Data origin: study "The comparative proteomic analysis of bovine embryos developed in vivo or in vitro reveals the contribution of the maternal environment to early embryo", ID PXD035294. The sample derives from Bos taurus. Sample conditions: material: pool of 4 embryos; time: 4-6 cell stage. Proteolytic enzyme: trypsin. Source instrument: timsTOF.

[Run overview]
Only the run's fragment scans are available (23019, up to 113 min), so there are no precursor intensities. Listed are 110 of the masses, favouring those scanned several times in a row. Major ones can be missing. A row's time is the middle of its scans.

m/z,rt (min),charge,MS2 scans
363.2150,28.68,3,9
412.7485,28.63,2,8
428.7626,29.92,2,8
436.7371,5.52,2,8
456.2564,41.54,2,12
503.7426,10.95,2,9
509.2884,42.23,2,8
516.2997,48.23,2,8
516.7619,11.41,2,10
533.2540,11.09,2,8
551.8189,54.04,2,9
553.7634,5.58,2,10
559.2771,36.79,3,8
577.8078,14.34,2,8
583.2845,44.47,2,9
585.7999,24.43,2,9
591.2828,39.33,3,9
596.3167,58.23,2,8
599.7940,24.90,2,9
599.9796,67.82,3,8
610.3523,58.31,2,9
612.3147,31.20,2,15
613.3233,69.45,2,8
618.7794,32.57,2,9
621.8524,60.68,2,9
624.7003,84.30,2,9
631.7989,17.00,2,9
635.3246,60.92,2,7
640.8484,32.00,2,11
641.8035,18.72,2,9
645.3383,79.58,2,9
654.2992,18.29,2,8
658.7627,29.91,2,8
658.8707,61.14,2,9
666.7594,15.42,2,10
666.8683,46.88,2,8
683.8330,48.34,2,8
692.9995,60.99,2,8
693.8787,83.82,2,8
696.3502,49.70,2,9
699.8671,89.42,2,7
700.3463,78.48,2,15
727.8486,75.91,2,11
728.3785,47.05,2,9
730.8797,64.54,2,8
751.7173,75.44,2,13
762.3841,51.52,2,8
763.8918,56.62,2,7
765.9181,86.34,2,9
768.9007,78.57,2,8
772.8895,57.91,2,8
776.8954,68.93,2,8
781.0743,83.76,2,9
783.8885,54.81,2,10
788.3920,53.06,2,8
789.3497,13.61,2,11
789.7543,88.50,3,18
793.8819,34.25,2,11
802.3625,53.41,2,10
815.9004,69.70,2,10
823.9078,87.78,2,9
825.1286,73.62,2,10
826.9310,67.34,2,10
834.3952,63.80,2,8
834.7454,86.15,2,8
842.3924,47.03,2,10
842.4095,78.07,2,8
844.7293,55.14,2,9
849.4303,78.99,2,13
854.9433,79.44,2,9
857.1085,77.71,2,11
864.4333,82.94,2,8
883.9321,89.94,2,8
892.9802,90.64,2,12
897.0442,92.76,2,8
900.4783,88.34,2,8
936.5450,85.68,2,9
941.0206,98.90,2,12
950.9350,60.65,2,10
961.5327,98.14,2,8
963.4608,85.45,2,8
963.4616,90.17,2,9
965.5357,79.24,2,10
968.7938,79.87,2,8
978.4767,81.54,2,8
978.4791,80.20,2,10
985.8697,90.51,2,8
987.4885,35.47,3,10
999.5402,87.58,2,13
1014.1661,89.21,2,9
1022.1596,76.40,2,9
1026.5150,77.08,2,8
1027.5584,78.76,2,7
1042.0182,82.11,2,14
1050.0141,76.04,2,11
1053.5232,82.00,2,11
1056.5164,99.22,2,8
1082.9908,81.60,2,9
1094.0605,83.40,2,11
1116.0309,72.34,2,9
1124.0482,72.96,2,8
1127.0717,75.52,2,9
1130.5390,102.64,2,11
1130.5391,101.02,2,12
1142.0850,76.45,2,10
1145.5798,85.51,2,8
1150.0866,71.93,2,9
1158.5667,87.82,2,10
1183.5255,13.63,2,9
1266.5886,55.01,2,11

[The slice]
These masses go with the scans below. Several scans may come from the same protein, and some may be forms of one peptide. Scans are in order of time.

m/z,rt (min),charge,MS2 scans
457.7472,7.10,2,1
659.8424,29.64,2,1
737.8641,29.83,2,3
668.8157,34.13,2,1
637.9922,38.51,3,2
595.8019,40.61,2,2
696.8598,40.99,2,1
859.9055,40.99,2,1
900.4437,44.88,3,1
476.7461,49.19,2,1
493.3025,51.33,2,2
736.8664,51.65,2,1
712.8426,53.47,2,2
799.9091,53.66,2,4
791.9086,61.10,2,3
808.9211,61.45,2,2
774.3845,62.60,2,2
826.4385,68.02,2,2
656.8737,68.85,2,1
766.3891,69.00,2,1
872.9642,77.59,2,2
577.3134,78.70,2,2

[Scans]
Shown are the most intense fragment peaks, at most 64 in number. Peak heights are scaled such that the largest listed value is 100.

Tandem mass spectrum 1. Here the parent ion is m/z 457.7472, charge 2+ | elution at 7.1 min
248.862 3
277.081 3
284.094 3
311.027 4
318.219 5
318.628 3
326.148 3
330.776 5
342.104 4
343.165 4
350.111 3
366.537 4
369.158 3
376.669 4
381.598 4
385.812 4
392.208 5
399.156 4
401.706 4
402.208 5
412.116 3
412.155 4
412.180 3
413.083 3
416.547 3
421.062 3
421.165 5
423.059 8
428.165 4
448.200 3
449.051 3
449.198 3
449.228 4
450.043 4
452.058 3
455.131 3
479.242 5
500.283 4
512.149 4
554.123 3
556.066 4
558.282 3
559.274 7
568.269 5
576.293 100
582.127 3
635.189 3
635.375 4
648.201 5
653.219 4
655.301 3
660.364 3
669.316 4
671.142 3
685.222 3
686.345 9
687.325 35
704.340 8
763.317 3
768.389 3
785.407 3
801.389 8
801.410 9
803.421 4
Marked peaks: y4 (392.208) | y5 +S (479.242) | y6 +P (576.293) | y7 +Q (704.340) | y8 +P (801.410) | b8 (768.389) | y6-H2O (558.282) | y6-NH3 (559.274) | y7-H2O (686.345) | y7-NH3 (687.325) | precursor-NH3 2+ (449.228) | internal PQPSGT (568.269)
Match: LPQPSGTSK 99%
Protein: Zinc finger C2HC domain-containing protein 1A (ZC2HC1A, A4FUE7)

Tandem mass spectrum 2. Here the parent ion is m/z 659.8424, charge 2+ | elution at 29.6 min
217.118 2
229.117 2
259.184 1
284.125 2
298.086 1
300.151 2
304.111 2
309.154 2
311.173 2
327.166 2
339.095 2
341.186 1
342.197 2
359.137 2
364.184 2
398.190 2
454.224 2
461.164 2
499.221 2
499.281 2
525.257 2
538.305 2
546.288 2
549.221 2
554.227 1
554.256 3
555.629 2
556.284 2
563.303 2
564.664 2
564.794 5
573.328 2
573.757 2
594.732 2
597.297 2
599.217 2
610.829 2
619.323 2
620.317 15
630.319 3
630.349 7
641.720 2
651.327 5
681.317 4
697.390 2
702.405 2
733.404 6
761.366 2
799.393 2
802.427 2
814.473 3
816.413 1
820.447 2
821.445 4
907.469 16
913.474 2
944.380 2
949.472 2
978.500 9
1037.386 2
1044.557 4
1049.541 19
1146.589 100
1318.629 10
Marked peaks: y5 (563.303) | y6 +G (620.317) | y7 +L (733.404) | y8 +S (820.447) | y9 +S (907.469) | y10 +A (978.500) | y11 +A (1049.541) | y12 +P (1146.589) | b4 (341.186) | y2-NH3 (217.118) | y8-H2O (802.427) | y12-H2O 2+ (564.794) | precursor-NH3 2+ (651.327) | internal SES (304.111) | internal PAAS (327.166)
Match: TAPAASSLGLSESK 99%
Protein: Kinesin family member 4A (KIF4A, A0A3Q1LNN6)
Likely co-fragmented peptide: QM(+15.99)TEALGPSTIR/2 at m/z 660.33, with y5 (573.328) | y6 (630.349) | y8 (814.473) | y10 (1044.557)

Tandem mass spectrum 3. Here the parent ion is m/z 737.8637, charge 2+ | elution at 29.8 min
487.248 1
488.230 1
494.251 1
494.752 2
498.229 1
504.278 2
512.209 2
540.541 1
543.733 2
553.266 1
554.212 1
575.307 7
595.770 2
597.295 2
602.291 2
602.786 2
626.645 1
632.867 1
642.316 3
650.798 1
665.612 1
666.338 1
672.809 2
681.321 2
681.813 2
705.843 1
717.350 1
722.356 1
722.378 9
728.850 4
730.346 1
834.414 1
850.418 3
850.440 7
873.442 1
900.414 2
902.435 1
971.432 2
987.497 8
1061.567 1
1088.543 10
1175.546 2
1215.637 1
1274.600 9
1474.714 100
Marked peaks: y4 (504.278) | y5 +A (575.307) | y6 +F (722.378) | y7 +Q (850.440) | y8 +H (987.497) | y8 2+ (494.251) | y9 +T (1088.543) | y10 2+ +D (602.291) | y11 +A (1274.600) | y12 2+ +S (681.321) | b5 (488.230) | b8 +HQF (900.414) | b12 2+ (650.798) | y4-NH3 (487.248) | y12-NH3 2+ (672.809) | precursor-H2O 2+ (728.850) | precursor (1474.714)
Match: ISADTHQFAVTER 99%
Protein: Endoplasmic reticulum-Golgi intermediate compartment protein (ERGIC2, Q0IIJ1)

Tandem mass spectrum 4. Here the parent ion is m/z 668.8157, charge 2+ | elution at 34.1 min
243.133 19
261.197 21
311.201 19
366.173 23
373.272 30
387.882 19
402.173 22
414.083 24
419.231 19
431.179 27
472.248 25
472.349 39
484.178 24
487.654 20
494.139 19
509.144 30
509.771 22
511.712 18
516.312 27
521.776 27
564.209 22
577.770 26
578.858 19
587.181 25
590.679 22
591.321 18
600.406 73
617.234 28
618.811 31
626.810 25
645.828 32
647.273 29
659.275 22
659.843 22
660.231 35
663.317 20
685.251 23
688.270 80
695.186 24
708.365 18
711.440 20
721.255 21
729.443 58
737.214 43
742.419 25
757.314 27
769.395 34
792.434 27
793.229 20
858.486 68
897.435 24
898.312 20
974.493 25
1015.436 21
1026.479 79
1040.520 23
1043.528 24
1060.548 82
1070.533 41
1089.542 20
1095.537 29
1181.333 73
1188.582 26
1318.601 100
Marked peaks: y4 (472.349) | y5 +Q (600.406) | y6 +E (729.443) | y7 +E (858.486) | y9 +SD (1060.548) | y6-H2O (711.440) | y9-NH3 (1043.528) | y9-H2O 2+ (521.776)
Match: EM(+15.99)SDEEQVLLK 99%
Protein: Kinesin family member 4A (KIF4A, A0A3Q1LNN6)

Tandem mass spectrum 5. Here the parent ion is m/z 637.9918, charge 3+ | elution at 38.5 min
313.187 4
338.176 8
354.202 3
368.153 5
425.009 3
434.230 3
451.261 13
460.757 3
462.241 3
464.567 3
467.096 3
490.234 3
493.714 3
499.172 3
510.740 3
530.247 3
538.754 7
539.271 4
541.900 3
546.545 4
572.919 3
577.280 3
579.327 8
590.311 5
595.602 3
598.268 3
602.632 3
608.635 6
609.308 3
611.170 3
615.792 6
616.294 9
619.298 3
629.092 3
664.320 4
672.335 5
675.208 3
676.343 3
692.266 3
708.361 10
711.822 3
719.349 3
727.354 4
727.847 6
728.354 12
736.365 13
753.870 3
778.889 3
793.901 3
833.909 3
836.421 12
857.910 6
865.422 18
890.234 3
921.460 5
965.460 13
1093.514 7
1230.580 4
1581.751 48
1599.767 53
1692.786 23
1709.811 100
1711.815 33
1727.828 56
Marked peaks: y2 +YR (338.176) | y3 +L (451.261) | y4 +Q (579.327) | y5 +E (708.361) | y6 +Q (836.421) | y7 +E (965.460) | y8 +Q (1093.514) | y9 +H (1230.580) | y9 2+ (615.792) | y10 2+ +L (672.335) | y11 2+ +Q (736.365) | y12 +Q (1599.767) | y13 +Q (1727.828) | b3 +ALQ (313.187) | y3-NH3 (434.230) | y8-NH3 2+ (538.754) | y11-H2O 2+ (727.354) | y11-NH3 2+ (727.847) | y12-H2O (1581.751) | y13-H2O (1709.811) | b13-H2O 2+ (778.889)
Match: ALQQQLHQEQEQLYR 99%
Protein: CDP-diacylglycerol--glycerol-3-phosphate 3-phosphatidyltransferase, mitochondrial (PGS1, Q2KJ28)

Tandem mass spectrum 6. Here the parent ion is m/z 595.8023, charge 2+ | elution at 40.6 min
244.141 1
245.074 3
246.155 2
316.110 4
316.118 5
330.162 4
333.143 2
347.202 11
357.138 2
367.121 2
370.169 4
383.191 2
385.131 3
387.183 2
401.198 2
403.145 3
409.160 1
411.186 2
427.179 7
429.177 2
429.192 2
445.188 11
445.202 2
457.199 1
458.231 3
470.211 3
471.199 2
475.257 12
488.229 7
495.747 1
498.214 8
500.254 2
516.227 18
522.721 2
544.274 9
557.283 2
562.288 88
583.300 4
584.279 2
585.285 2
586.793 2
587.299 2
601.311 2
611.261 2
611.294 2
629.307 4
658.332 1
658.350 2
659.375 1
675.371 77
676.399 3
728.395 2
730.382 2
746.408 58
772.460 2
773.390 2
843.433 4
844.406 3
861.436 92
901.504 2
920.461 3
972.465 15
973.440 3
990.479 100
Marked peaks: y2 +AR (246.155) | y3 +T (347.202) | y4 +Q (475.257) | y5 +S (562.288) | y6 +L (675.371) | y7 +A (746.408) | y8 +D (861.436) | y9 +E (990.479) | y9 2+ (495.747) | b3 +SLE (330.162) | b4 +D (445.188) | b5 +A (516.227) | b6 +L (629.307) | b8 +SQ (844.406) | y4-NH3 (458.231) | y5-H2O (544.274) | y6-NH3 (658.350) | y7-H2O (728.395) | y8-H2O (843.433) | y9-H2O (972.465) | y9-NH3 (973.440) | b4-H2O (427.179) | b5-H2O (498.214) | b6-H2O (611.294) | a5 (488.229) | a6 (601.311) | precursor-H2O 2+ (586.793) | internal ED (245.074) | internal EDA (316.110) | internal DALS (387.183) | internal LEDA (429.192)
Match: SLEDALSQTAR 99%
Protein: MICOS complex subunit MIC60 (IMMT, F1MXX0)

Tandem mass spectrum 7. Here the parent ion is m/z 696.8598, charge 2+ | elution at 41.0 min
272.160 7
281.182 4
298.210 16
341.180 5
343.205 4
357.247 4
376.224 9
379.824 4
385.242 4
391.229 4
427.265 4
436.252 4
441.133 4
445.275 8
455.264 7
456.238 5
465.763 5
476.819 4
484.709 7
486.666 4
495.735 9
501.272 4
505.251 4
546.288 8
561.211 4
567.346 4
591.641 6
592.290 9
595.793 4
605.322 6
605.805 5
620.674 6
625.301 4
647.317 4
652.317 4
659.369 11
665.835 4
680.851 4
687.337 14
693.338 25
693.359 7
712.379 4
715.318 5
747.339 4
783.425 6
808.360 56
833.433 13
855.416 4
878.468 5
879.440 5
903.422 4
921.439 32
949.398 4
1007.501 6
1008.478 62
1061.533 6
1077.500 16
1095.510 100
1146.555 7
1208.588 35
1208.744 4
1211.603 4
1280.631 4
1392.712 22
Marked peaks: y4 (505.251) | y5 +S (592.290) | y6 +T (693.338) | y7 +D (808.360) | y8 +L (921.439) | y9 +S (1008.478) | y10 +S (1095.510) | y11 +L (1208.588) | b3 +LAL (298.210) | b4 +S (385.242) | y9-H2O 2+ (495.735) | y10-H2O (1077.500) | y11-H2O 2+ (595.793) | b6-H2O (567.346) | b8-H2O (783.425) | a4 (357.247) | precursor (1392.712) | internal ALS (272.160)
Match: LALSSLDTSEQTK 99%
Protein: Kinetochore associated 1 (KNTC1, E1BBQ0)

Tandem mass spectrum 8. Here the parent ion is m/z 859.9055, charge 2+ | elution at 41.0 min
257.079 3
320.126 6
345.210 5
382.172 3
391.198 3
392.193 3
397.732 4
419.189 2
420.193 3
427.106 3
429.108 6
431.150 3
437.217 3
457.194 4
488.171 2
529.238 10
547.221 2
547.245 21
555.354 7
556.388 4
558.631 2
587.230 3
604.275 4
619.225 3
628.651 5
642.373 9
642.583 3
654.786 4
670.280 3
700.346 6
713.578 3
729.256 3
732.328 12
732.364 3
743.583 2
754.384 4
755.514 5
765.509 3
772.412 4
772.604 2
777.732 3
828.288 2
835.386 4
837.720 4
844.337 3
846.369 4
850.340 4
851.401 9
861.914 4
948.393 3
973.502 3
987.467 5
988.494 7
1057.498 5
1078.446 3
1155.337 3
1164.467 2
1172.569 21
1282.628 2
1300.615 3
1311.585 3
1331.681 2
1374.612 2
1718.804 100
Marked peaks: y3 +PTK (345.210) | y5 +PL (555.354) | y6 +S (642.373) | y11 (1172.569) | y12 +Q (1300.615) | y13 2+ +V (700.346) | b3 +FGD (320.126) | b4 +V (419.189) | b5 +Q (547.245) | b6 +G (604.275) | b7 +Q (732.328) | b9 +ES (948.393) | b11 +ES (1164.467) | b13 +PL (1374.612) | y7-NH3 (754.384) | y12-H2O (1282.628) | b5-H2O (529.238) | b6-NH3 (587.230) | b8-NH3 (844.337) | precursor-NH3 2+ (851.401) | precursor (1718.804)
Match: FGDVQGQESESPLPTK 99%
Protein: Deubiquitinating protein VCPIP1 (VCPIP1, E1BCH9)

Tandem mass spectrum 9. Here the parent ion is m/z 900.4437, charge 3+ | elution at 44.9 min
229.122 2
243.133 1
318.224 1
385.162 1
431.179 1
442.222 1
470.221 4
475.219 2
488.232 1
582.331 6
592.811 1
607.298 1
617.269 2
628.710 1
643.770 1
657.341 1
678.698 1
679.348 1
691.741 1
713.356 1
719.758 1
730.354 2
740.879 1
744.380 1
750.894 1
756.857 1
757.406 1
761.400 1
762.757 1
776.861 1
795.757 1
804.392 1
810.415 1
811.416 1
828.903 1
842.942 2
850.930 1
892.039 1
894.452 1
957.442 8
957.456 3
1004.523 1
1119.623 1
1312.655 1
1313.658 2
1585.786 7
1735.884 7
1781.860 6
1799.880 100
Marked peaks: nothing assigned
Match: unassigned

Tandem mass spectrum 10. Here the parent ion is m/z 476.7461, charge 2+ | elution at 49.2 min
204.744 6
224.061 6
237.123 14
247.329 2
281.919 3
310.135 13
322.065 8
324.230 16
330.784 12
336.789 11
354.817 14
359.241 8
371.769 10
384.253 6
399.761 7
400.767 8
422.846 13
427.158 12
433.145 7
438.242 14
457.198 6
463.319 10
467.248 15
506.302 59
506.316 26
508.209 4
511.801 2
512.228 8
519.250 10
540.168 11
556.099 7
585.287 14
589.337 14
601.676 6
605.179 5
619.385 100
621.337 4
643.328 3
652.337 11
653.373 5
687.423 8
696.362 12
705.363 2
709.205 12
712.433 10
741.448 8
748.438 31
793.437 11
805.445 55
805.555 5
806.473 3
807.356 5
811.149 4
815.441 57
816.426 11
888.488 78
Marked peaks: y3 +ALR (359.241) | y4 +F (506.302) | y5 +L (619.385) | y6 +E (748.438) | y7 +G (805.445)
Match: M(+15.99)GELFALR 99%
Protein: Required for meiotic nuclear division 1 homolog (RMND1, F1MS81)

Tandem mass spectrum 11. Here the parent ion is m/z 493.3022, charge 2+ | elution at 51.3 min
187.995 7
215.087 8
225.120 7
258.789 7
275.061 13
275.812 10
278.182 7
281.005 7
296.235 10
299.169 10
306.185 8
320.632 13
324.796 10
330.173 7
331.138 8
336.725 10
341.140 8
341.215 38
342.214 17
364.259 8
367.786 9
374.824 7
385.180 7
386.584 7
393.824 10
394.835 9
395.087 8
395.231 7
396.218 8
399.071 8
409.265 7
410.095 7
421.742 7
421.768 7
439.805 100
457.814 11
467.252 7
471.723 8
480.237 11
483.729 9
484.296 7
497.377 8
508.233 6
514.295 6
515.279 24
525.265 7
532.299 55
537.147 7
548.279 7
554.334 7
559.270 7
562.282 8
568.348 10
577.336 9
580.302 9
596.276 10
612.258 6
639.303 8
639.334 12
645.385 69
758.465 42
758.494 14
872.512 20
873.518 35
Marked peaks: y5 (532.299) | y6 +L (645.385) | y7 +L (758.465) | y8 +N (872.512) | b3 +LNL (341.215) | y5-H2O (514.295) | y5-NH3 (515.279) | precursor-H2O 2+ (484.296) | internal QVA (299.169)
Match: LNLLQVASK 99%
Protein: Kinesin family member 4A (KIF4A, A0A3Q1LNN6)

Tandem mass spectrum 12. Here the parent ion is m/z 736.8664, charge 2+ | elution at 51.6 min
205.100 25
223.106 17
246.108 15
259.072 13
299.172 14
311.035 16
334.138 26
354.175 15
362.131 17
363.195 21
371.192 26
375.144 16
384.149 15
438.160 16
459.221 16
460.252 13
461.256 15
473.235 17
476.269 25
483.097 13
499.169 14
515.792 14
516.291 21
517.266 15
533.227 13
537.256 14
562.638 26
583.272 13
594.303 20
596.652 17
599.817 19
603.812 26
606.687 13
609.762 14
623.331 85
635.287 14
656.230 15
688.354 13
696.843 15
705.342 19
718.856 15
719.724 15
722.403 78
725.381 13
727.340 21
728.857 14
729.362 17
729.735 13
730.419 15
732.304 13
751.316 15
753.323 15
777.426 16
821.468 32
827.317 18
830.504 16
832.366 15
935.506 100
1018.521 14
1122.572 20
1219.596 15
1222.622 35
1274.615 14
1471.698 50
Marked peaks: y4 (476.269) | y5 +F (623.331) | y6 +V (722.403) | y7 +V (821.468) | y8 +N (935.506) | y11 +TGE (1222.622) | b7 (751.316) | b3-H2O (334.138) | b8-H2O (832.366) | a2 (223.106) | internal STG (246.108) | internal STGE (375.144) | internal NVVF (460.252)
Match: YSTGENVVFIDTK 99%
Protein: Oxysterol-binding protein (OSBPL9, Q0P5N3)

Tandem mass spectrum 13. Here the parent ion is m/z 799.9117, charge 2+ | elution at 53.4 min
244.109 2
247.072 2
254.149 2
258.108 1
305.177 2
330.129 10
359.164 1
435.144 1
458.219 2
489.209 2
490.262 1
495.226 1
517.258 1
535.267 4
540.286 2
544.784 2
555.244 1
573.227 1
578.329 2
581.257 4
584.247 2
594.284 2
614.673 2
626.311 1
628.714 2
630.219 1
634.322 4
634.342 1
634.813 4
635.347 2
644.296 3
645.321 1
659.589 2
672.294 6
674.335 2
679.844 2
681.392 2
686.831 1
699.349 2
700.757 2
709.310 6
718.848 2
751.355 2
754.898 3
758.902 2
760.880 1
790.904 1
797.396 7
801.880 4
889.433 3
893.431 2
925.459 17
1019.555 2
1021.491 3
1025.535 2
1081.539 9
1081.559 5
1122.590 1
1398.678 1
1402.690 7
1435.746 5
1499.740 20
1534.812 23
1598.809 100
Marked peaks: y5 (581.257) | y6 +Q (709.310) | y8 +AL (893.431) | y9 +Q (1021.491) | y13 (1402.690) | y14 +P (1499.740) | b3 +VPG (254.149) | b6 +PVQ (578.329) | y5-CH4SO (517.258) | y14-CH4SO (1435.746) | precursor-H2O 2+ (790.904) | precursor (1598.809)
Match: VPGPVQQALQSAEM(+15.99)K 90%
Protein: Hypoxia up-regulated protein 1 (HYOU1, A0A3Q1MJM1)
Likely co-fragmented peptide: AEEWGVQYVETSAK/2 at m/z 798.87, with y3 (305.177) | b3 (330.129) | y5 (535.267) | b5 (573.227) | b6 (672.294) | y7 (797.396) | y8 (925.459) | y10 (1081.539)

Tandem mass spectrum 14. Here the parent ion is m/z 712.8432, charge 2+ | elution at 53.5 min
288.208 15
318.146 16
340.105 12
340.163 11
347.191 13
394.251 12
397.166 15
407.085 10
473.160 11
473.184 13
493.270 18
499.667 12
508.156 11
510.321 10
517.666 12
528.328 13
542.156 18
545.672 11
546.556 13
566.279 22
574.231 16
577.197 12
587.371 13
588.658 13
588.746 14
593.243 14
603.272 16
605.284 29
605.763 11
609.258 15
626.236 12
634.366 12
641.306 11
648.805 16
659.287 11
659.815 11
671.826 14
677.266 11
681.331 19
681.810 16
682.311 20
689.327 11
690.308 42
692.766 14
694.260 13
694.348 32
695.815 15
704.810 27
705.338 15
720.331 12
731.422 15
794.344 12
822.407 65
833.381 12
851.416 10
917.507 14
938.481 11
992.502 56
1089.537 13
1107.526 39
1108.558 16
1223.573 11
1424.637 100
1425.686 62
Marked peaks: y2 +IR (288.208) | y4 +DY (566.279) | y5 +Q (694.348) | y6 +Q (822.407) | y8 +GL (992.502) | y9 +D (1107.526) | b3 +M(+15.99)GL (318.146) | b6 +DGL (603.272) | y9-H2O (1089.537)
Match: M(+15.99)GLDGLQQDYIR 90%
Protein: Calcium-transporting ATPase type 2C member 1 (ATP2C1, P57709)

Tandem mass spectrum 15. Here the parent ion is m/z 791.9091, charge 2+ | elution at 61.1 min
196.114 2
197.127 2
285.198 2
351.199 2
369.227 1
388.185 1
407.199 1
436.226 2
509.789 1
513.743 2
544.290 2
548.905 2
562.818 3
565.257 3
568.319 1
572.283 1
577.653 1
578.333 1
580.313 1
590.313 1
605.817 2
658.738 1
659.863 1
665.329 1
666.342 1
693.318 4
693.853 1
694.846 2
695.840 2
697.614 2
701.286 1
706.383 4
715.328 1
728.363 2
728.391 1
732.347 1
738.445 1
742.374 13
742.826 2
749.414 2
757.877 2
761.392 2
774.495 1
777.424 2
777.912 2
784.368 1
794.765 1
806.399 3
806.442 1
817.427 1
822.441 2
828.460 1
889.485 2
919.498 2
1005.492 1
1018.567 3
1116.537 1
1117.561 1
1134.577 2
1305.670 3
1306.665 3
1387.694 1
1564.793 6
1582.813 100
Compared with scan 13, this peptide measures about 16.01 Da lighter. The peaks in common include that scan's b6. Moved by the same mass: that scan's y5 to 565.257, y6 to 693.318, y9 to 1005.492.
Marked peaks: y3 +EMK (407.199) | y5 +SA (565.257) | y6 +Q (693.318) | y7 +L (806.399) | y9 +QA (1005.492) | y12 2+ +PVQ (665.329) | y13 2+ +G (693.853) | y14 2+ +P (742.374) | b2 +VP (197.127) | b4 +GP (351.199) | b6 +VQ (578.333) | b7 +Q (706.383) | b8 +A (777.424) | b10 +LQ (1018.567) | b13 +SAE (1305.670) | y10-NH3 (1116.537) | precursor (1582.813) | b13 isotope (1306.665)
Match: VPGPVQQALQSAEMK 99%
Protein: Hypoxia up-regulated protein 1 (HYOU1, A0A3Q1MJM1)

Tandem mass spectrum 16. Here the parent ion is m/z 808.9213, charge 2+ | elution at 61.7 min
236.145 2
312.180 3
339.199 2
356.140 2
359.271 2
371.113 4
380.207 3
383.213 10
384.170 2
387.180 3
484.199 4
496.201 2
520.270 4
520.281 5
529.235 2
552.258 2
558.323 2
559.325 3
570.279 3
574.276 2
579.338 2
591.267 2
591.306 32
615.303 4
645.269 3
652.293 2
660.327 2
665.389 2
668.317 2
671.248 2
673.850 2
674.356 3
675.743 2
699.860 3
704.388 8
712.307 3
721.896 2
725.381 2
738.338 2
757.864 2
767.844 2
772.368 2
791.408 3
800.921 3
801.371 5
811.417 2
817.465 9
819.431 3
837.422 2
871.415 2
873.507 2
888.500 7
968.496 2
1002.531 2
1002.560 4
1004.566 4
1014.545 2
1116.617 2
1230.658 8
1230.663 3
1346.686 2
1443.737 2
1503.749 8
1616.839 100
Marked peaks: y2 +HR (312.180) | y3 +A (383.213) | y4 +H (520.270) | y5 +A (591.306) | y6 +I (704.388) | y7 +L (817.465) | y8 +A (888.500) | y9 +N (1002.560) | y10 2+ +L (558.323) | y11 +D (1230.663) | y14 +SAD (1503.749) | b4 (387.180) | b6 +DL (615.303) | y5-NH3 (574.276) | y13-H2O 2+ (699.860) | b5-H2O (484.199) | b7-NH3 (712.307) | precursor (1616.839)
Match: LSADDLNALIAHAHR 99%
Protein: MICOS complex subunit MIC60 (IMMT, F1MXX0)

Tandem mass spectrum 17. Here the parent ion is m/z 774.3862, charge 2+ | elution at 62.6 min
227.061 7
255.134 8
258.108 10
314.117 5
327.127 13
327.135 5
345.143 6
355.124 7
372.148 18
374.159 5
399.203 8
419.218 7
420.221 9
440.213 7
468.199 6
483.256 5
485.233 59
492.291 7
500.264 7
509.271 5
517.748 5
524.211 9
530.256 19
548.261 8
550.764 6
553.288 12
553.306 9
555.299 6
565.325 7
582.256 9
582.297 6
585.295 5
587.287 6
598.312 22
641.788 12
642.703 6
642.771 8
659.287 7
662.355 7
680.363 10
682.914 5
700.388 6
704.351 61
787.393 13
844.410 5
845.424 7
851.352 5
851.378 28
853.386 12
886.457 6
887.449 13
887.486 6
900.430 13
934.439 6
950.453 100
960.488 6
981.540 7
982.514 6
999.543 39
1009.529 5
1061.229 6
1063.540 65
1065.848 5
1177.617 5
Marked peaks: y4 (419.218) | y5 +E (548.261) | y7 +GV (704.351) | y8 +M(+15.99) (851.378) | y9 +V (950.453) | y10 +L (1063.540) | b3 +DAA (258.108) | b4 +N (372.148) | b5 +I (485.233) | b6 +L (598.312) | b8 +VM(+15.99) (844.410) | y5-H2O (530.256) | y9-CH4SO (886.457) | y10-CH4SO (999.543) | b4-NH3 (355.124) | b5-NH3 (468.199) | b7-NH3 (680.363) | b10-H2O (982.514)
Match: DAANILVM(+15.99)GVENSAK 99%
Protein: Required for meiotic nuclear division 1 homolog (RMND1, F1MS81)

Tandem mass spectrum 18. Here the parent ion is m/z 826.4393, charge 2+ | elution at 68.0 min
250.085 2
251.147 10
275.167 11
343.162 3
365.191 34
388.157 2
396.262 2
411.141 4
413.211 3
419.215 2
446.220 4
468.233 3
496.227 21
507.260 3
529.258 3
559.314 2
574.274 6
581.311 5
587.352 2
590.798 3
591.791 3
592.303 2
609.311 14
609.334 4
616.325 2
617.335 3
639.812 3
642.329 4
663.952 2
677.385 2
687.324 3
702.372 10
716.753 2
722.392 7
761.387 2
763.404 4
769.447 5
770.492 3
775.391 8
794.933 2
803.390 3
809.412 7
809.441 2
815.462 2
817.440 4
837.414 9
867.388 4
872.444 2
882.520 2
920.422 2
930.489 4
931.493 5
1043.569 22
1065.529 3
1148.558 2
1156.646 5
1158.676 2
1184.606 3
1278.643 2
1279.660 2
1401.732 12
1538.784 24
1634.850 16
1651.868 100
Marked peaks: y2 +QK (275.167) | y5 +NVV (587.352) | y6 +D (702.372) | y7 +L (815.462) | y8 +D (930.489) | y9 +I (1043.569) | y10 +I (1156.646) | y12 +NM (1401.732) | y13 +H (1538.784) | b2 +LH (251.147) | b3 +N (365.191) | b4 +M (496.227) | b5 +I (609.311) | b6 +I (722.392) | b7 +D (837.414) | b7 2+ (419.215) | b9 +LD (1065.529) | b11 +NV (1278.643) | b11 2+ (639.812) | y13-NH3 2+ (761.387) | a4 (468.233) | precursor-H2O 2+ (817.440) | precursor (1651.868) | y8 isotope (931.493)
Match: LHNMIIDLDNVVQK 99%
Protein: MICOS complex subunit MIC60 (IMMT, F1MXX0)

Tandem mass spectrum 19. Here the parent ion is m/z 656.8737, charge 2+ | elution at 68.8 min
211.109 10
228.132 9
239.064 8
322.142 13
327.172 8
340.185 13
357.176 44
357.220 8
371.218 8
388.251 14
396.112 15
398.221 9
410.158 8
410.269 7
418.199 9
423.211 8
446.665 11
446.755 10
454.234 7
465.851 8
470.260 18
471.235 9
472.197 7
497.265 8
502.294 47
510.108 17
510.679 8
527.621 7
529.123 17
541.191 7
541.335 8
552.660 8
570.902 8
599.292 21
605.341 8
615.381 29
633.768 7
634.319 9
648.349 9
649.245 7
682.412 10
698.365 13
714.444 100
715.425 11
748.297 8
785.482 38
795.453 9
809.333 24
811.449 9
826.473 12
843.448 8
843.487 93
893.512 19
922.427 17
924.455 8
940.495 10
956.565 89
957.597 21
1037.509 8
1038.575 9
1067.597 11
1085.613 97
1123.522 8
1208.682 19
Marked peaks: y3 +LQK (388.251) | y4 +N (502.294) | y5 +I (615.381) | y6 +V (714.444) | y7 +E (843.487) | y8 +L (956.565) | y9 +E (1085.613) | b2 +NL (228.132) | b3 +E (357.176) | b4 +L (470.260) | b5 +E (599.292) | b6 +V (698.365) | b7 +I (811.449) | b9 +NL (1038.575) | y9-H2O (1067.597) | b2-NH3 (211.109)
Match: NLELEVINLQK 99%
Protein: Kinesin family member 4A (KIF4A, A0A3Q1LNN6)

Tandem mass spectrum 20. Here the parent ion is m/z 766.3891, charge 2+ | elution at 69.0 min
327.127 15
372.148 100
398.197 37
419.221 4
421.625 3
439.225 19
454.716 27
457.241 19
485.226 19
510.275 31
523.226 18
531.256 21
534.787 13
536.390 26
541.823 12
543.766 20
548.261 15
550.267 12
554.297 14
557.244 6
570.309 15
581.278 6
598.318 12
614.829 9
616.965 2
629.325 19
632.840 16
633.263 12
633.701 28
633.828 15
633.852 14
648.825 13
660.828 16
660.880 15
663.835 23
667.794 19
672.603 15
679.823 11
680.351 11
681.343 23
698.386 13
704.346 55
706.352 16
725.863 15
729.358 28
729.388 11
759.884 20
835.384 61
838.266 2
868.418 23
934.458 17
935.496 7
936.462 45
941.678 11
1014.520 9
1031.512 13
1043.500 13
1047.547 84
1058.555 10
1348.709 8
Compared with scan 17, the neutral mass is about 15.99 Da lighter. The peaks in common include that scan's b4, b5, b6, y4, y5 and y7. Shifted by that mass: that scan's y8 to 835.384, y9 to 934.458, y10 to 1047.547.
Marked peaks: y4 (419.221) | y5 +E (548.261) | y7 +GV (704.346) | y8 +M (835.384) | y9 +V (934.458) | y10 +L (1047.547) | b4 (372.148) | b5 +I (485.226) | b6 +L (598.318) | y6-H2O (629.325) | b6-NH3 (581.278) | b7-NH3 (680.351) | b9-NH3 (868.418)
Match: DAANILVMGVENSAK 99%
Protein: Required for meiotic nuclear division 1 homolog (RMND1, F1MS81)

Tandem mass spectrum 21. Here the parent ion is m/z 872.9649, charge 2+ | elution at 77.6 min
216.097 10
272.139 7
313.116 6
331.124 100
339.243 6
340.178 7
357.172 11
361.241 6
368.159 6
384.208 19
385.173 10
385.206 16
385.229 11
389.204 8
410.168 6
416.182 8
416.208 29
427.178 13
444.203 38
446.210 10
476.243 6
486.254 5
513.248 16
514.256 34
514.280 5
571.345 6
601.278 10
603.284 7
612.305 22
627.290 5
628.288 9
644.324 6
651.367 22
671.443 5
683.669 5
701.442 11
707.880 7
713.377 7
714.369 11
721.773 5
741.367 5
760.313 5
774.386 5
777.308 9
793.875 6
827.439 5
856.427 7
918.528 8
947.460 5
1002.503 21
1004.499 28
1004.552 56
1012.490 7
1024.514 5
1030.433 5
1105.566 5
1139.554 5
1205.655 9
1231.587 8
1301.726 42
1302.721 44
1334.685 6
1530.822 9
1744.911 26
Marked peaks: y3 +TLK (361.241) | y6 +IIN (701.442) | y9 +STD (1004.552) | y12 +PTV (1301.726) | y12 2+ (651.367) | b2 +SQ (216.097) | b3 +D (331.124) | b4 +I (444.203) | b7 +PTV (741.367) | y5-NH3 (571.345) | b3-H2O (313.116) | b4-NH3 (427.178) | b11-H2O (1139.554) | a4 (416.208) | a7 (713.377) | precursor (1744.911) | internal QDI (357.172) | internal PTVS (385.206) | internal PTVST (486.254) | internal PTVSTD (601.278) | y12 isotope (1302.721)
Match: SQDIPTVSTDIINTLK 90%
Protein: Cordon-bleu WH2 repeat protein like 1 (COBLL1, A0A3Q1NNE9)

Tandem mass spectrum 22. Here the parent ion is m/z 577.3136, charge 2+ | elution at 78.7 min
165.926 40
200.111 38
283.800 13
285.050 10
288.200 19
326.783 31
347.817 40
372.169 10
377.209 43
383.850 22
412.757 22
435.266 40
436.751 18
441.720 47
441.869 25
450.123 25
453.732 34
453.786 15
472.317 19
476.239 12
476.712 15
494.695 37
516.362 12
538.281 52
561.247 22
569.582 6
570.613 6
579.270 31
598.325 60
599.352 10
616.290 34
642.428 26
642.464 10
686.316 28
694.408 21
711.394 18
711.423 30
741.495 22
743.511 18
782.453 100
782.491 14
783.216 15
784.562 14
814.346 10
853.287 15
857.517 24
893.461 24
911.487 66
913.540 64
Marked peaks: y2 +LR (288.200) | y3 +F (435.266) | y4 +Y (598.325) | y5 +L (711.423) | y6 +A (782.453) | y7 +E (911.487) | b3 +ELE (372.169) | y7-H2O (893.461) | b5-H2O (538.281)
Match: ELEALYFLR 99%
Protein: Electron transfer flavoprotein regulatory factor 1 (ETFRF1, Q0VCR0)

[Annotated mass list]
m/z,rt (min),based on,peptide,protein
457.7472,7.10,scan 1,LPQPSGTSK,ZC2HC1A
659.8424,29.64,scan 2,TAPAASSLGLSESK,KIF4A
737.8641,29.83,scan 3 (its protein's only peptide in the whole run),ISADTHQFAVTER,ERGIC2 (rests on one peptide)
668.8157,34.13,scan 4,EM(+15.99)SDEEQVLLK,KIF4A
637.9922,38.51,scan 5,ALQQQLHQEQEQLYR,PGS1
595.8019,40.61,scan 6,SLEDALSQTAR,IMMT
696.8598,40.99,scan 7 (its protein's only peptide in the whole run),LALSSLDTSEQTK,KNTC1 (rests on one peptide)
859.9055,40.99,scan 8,FGDVQGQESESPLPTK,VCPIP1
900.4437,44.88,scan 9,unknown,-
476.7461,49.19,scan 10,M(+15.99)GELFALR,RMND1
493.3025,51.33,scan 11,LNLLQVASK,KIF4A
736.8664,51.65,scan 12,YSTGENVVFIDTK,OSBPL9
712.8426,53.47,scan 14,M(+15.99)GLDGLQQDYIR,ATP2C1
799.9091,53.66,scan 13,VPGPVQQALQSAEM(+15.99)K,HYOU1
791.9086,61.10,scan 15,VPGPVQQALQSAEMK,HYOU1
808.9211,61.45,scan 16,LSADDLNALIAHAHR,IMMT
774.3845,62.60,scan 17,DAANILVM(+15.99)GVENSAK,RMND1
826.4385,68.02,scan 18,LHNMIIDLDNVVQK,IMMT
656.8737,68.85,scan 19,NLELEVINLQK,KIF4A
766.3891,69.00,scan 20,DAANILVMGVENSAK,RMND1
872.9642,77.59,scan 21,SQDIPTVSTDIINTLK,COBLL1
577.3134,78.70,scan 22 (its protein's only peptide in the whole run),ELEALYFLR,ETFRF1 (rests on one peptide)

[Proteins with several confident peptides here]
- Scans 2, 4, 11 and 19: 4 peptides of Kinesin family member 4A (KIF4A, A0A3Q1LNN6). These scans cover residues 564-574, 996-1004, 1172-1182 and 1184-1197 of its 1235 residues.
- Scans 6, 16 and 18: 3 peptides of MICOS complex subunit MIC60 (IMMT, F1MXX0). These scans cover residues 212-222, 320-333 and 380-394 of its 749 residues.
- Scans 10, 17 and 20: 2 peptides of Required for meiotic nuclear division 1 homolog (RMND1, F1MS81). These scans cover residues 206-220 and 354-361 of its 453 residues.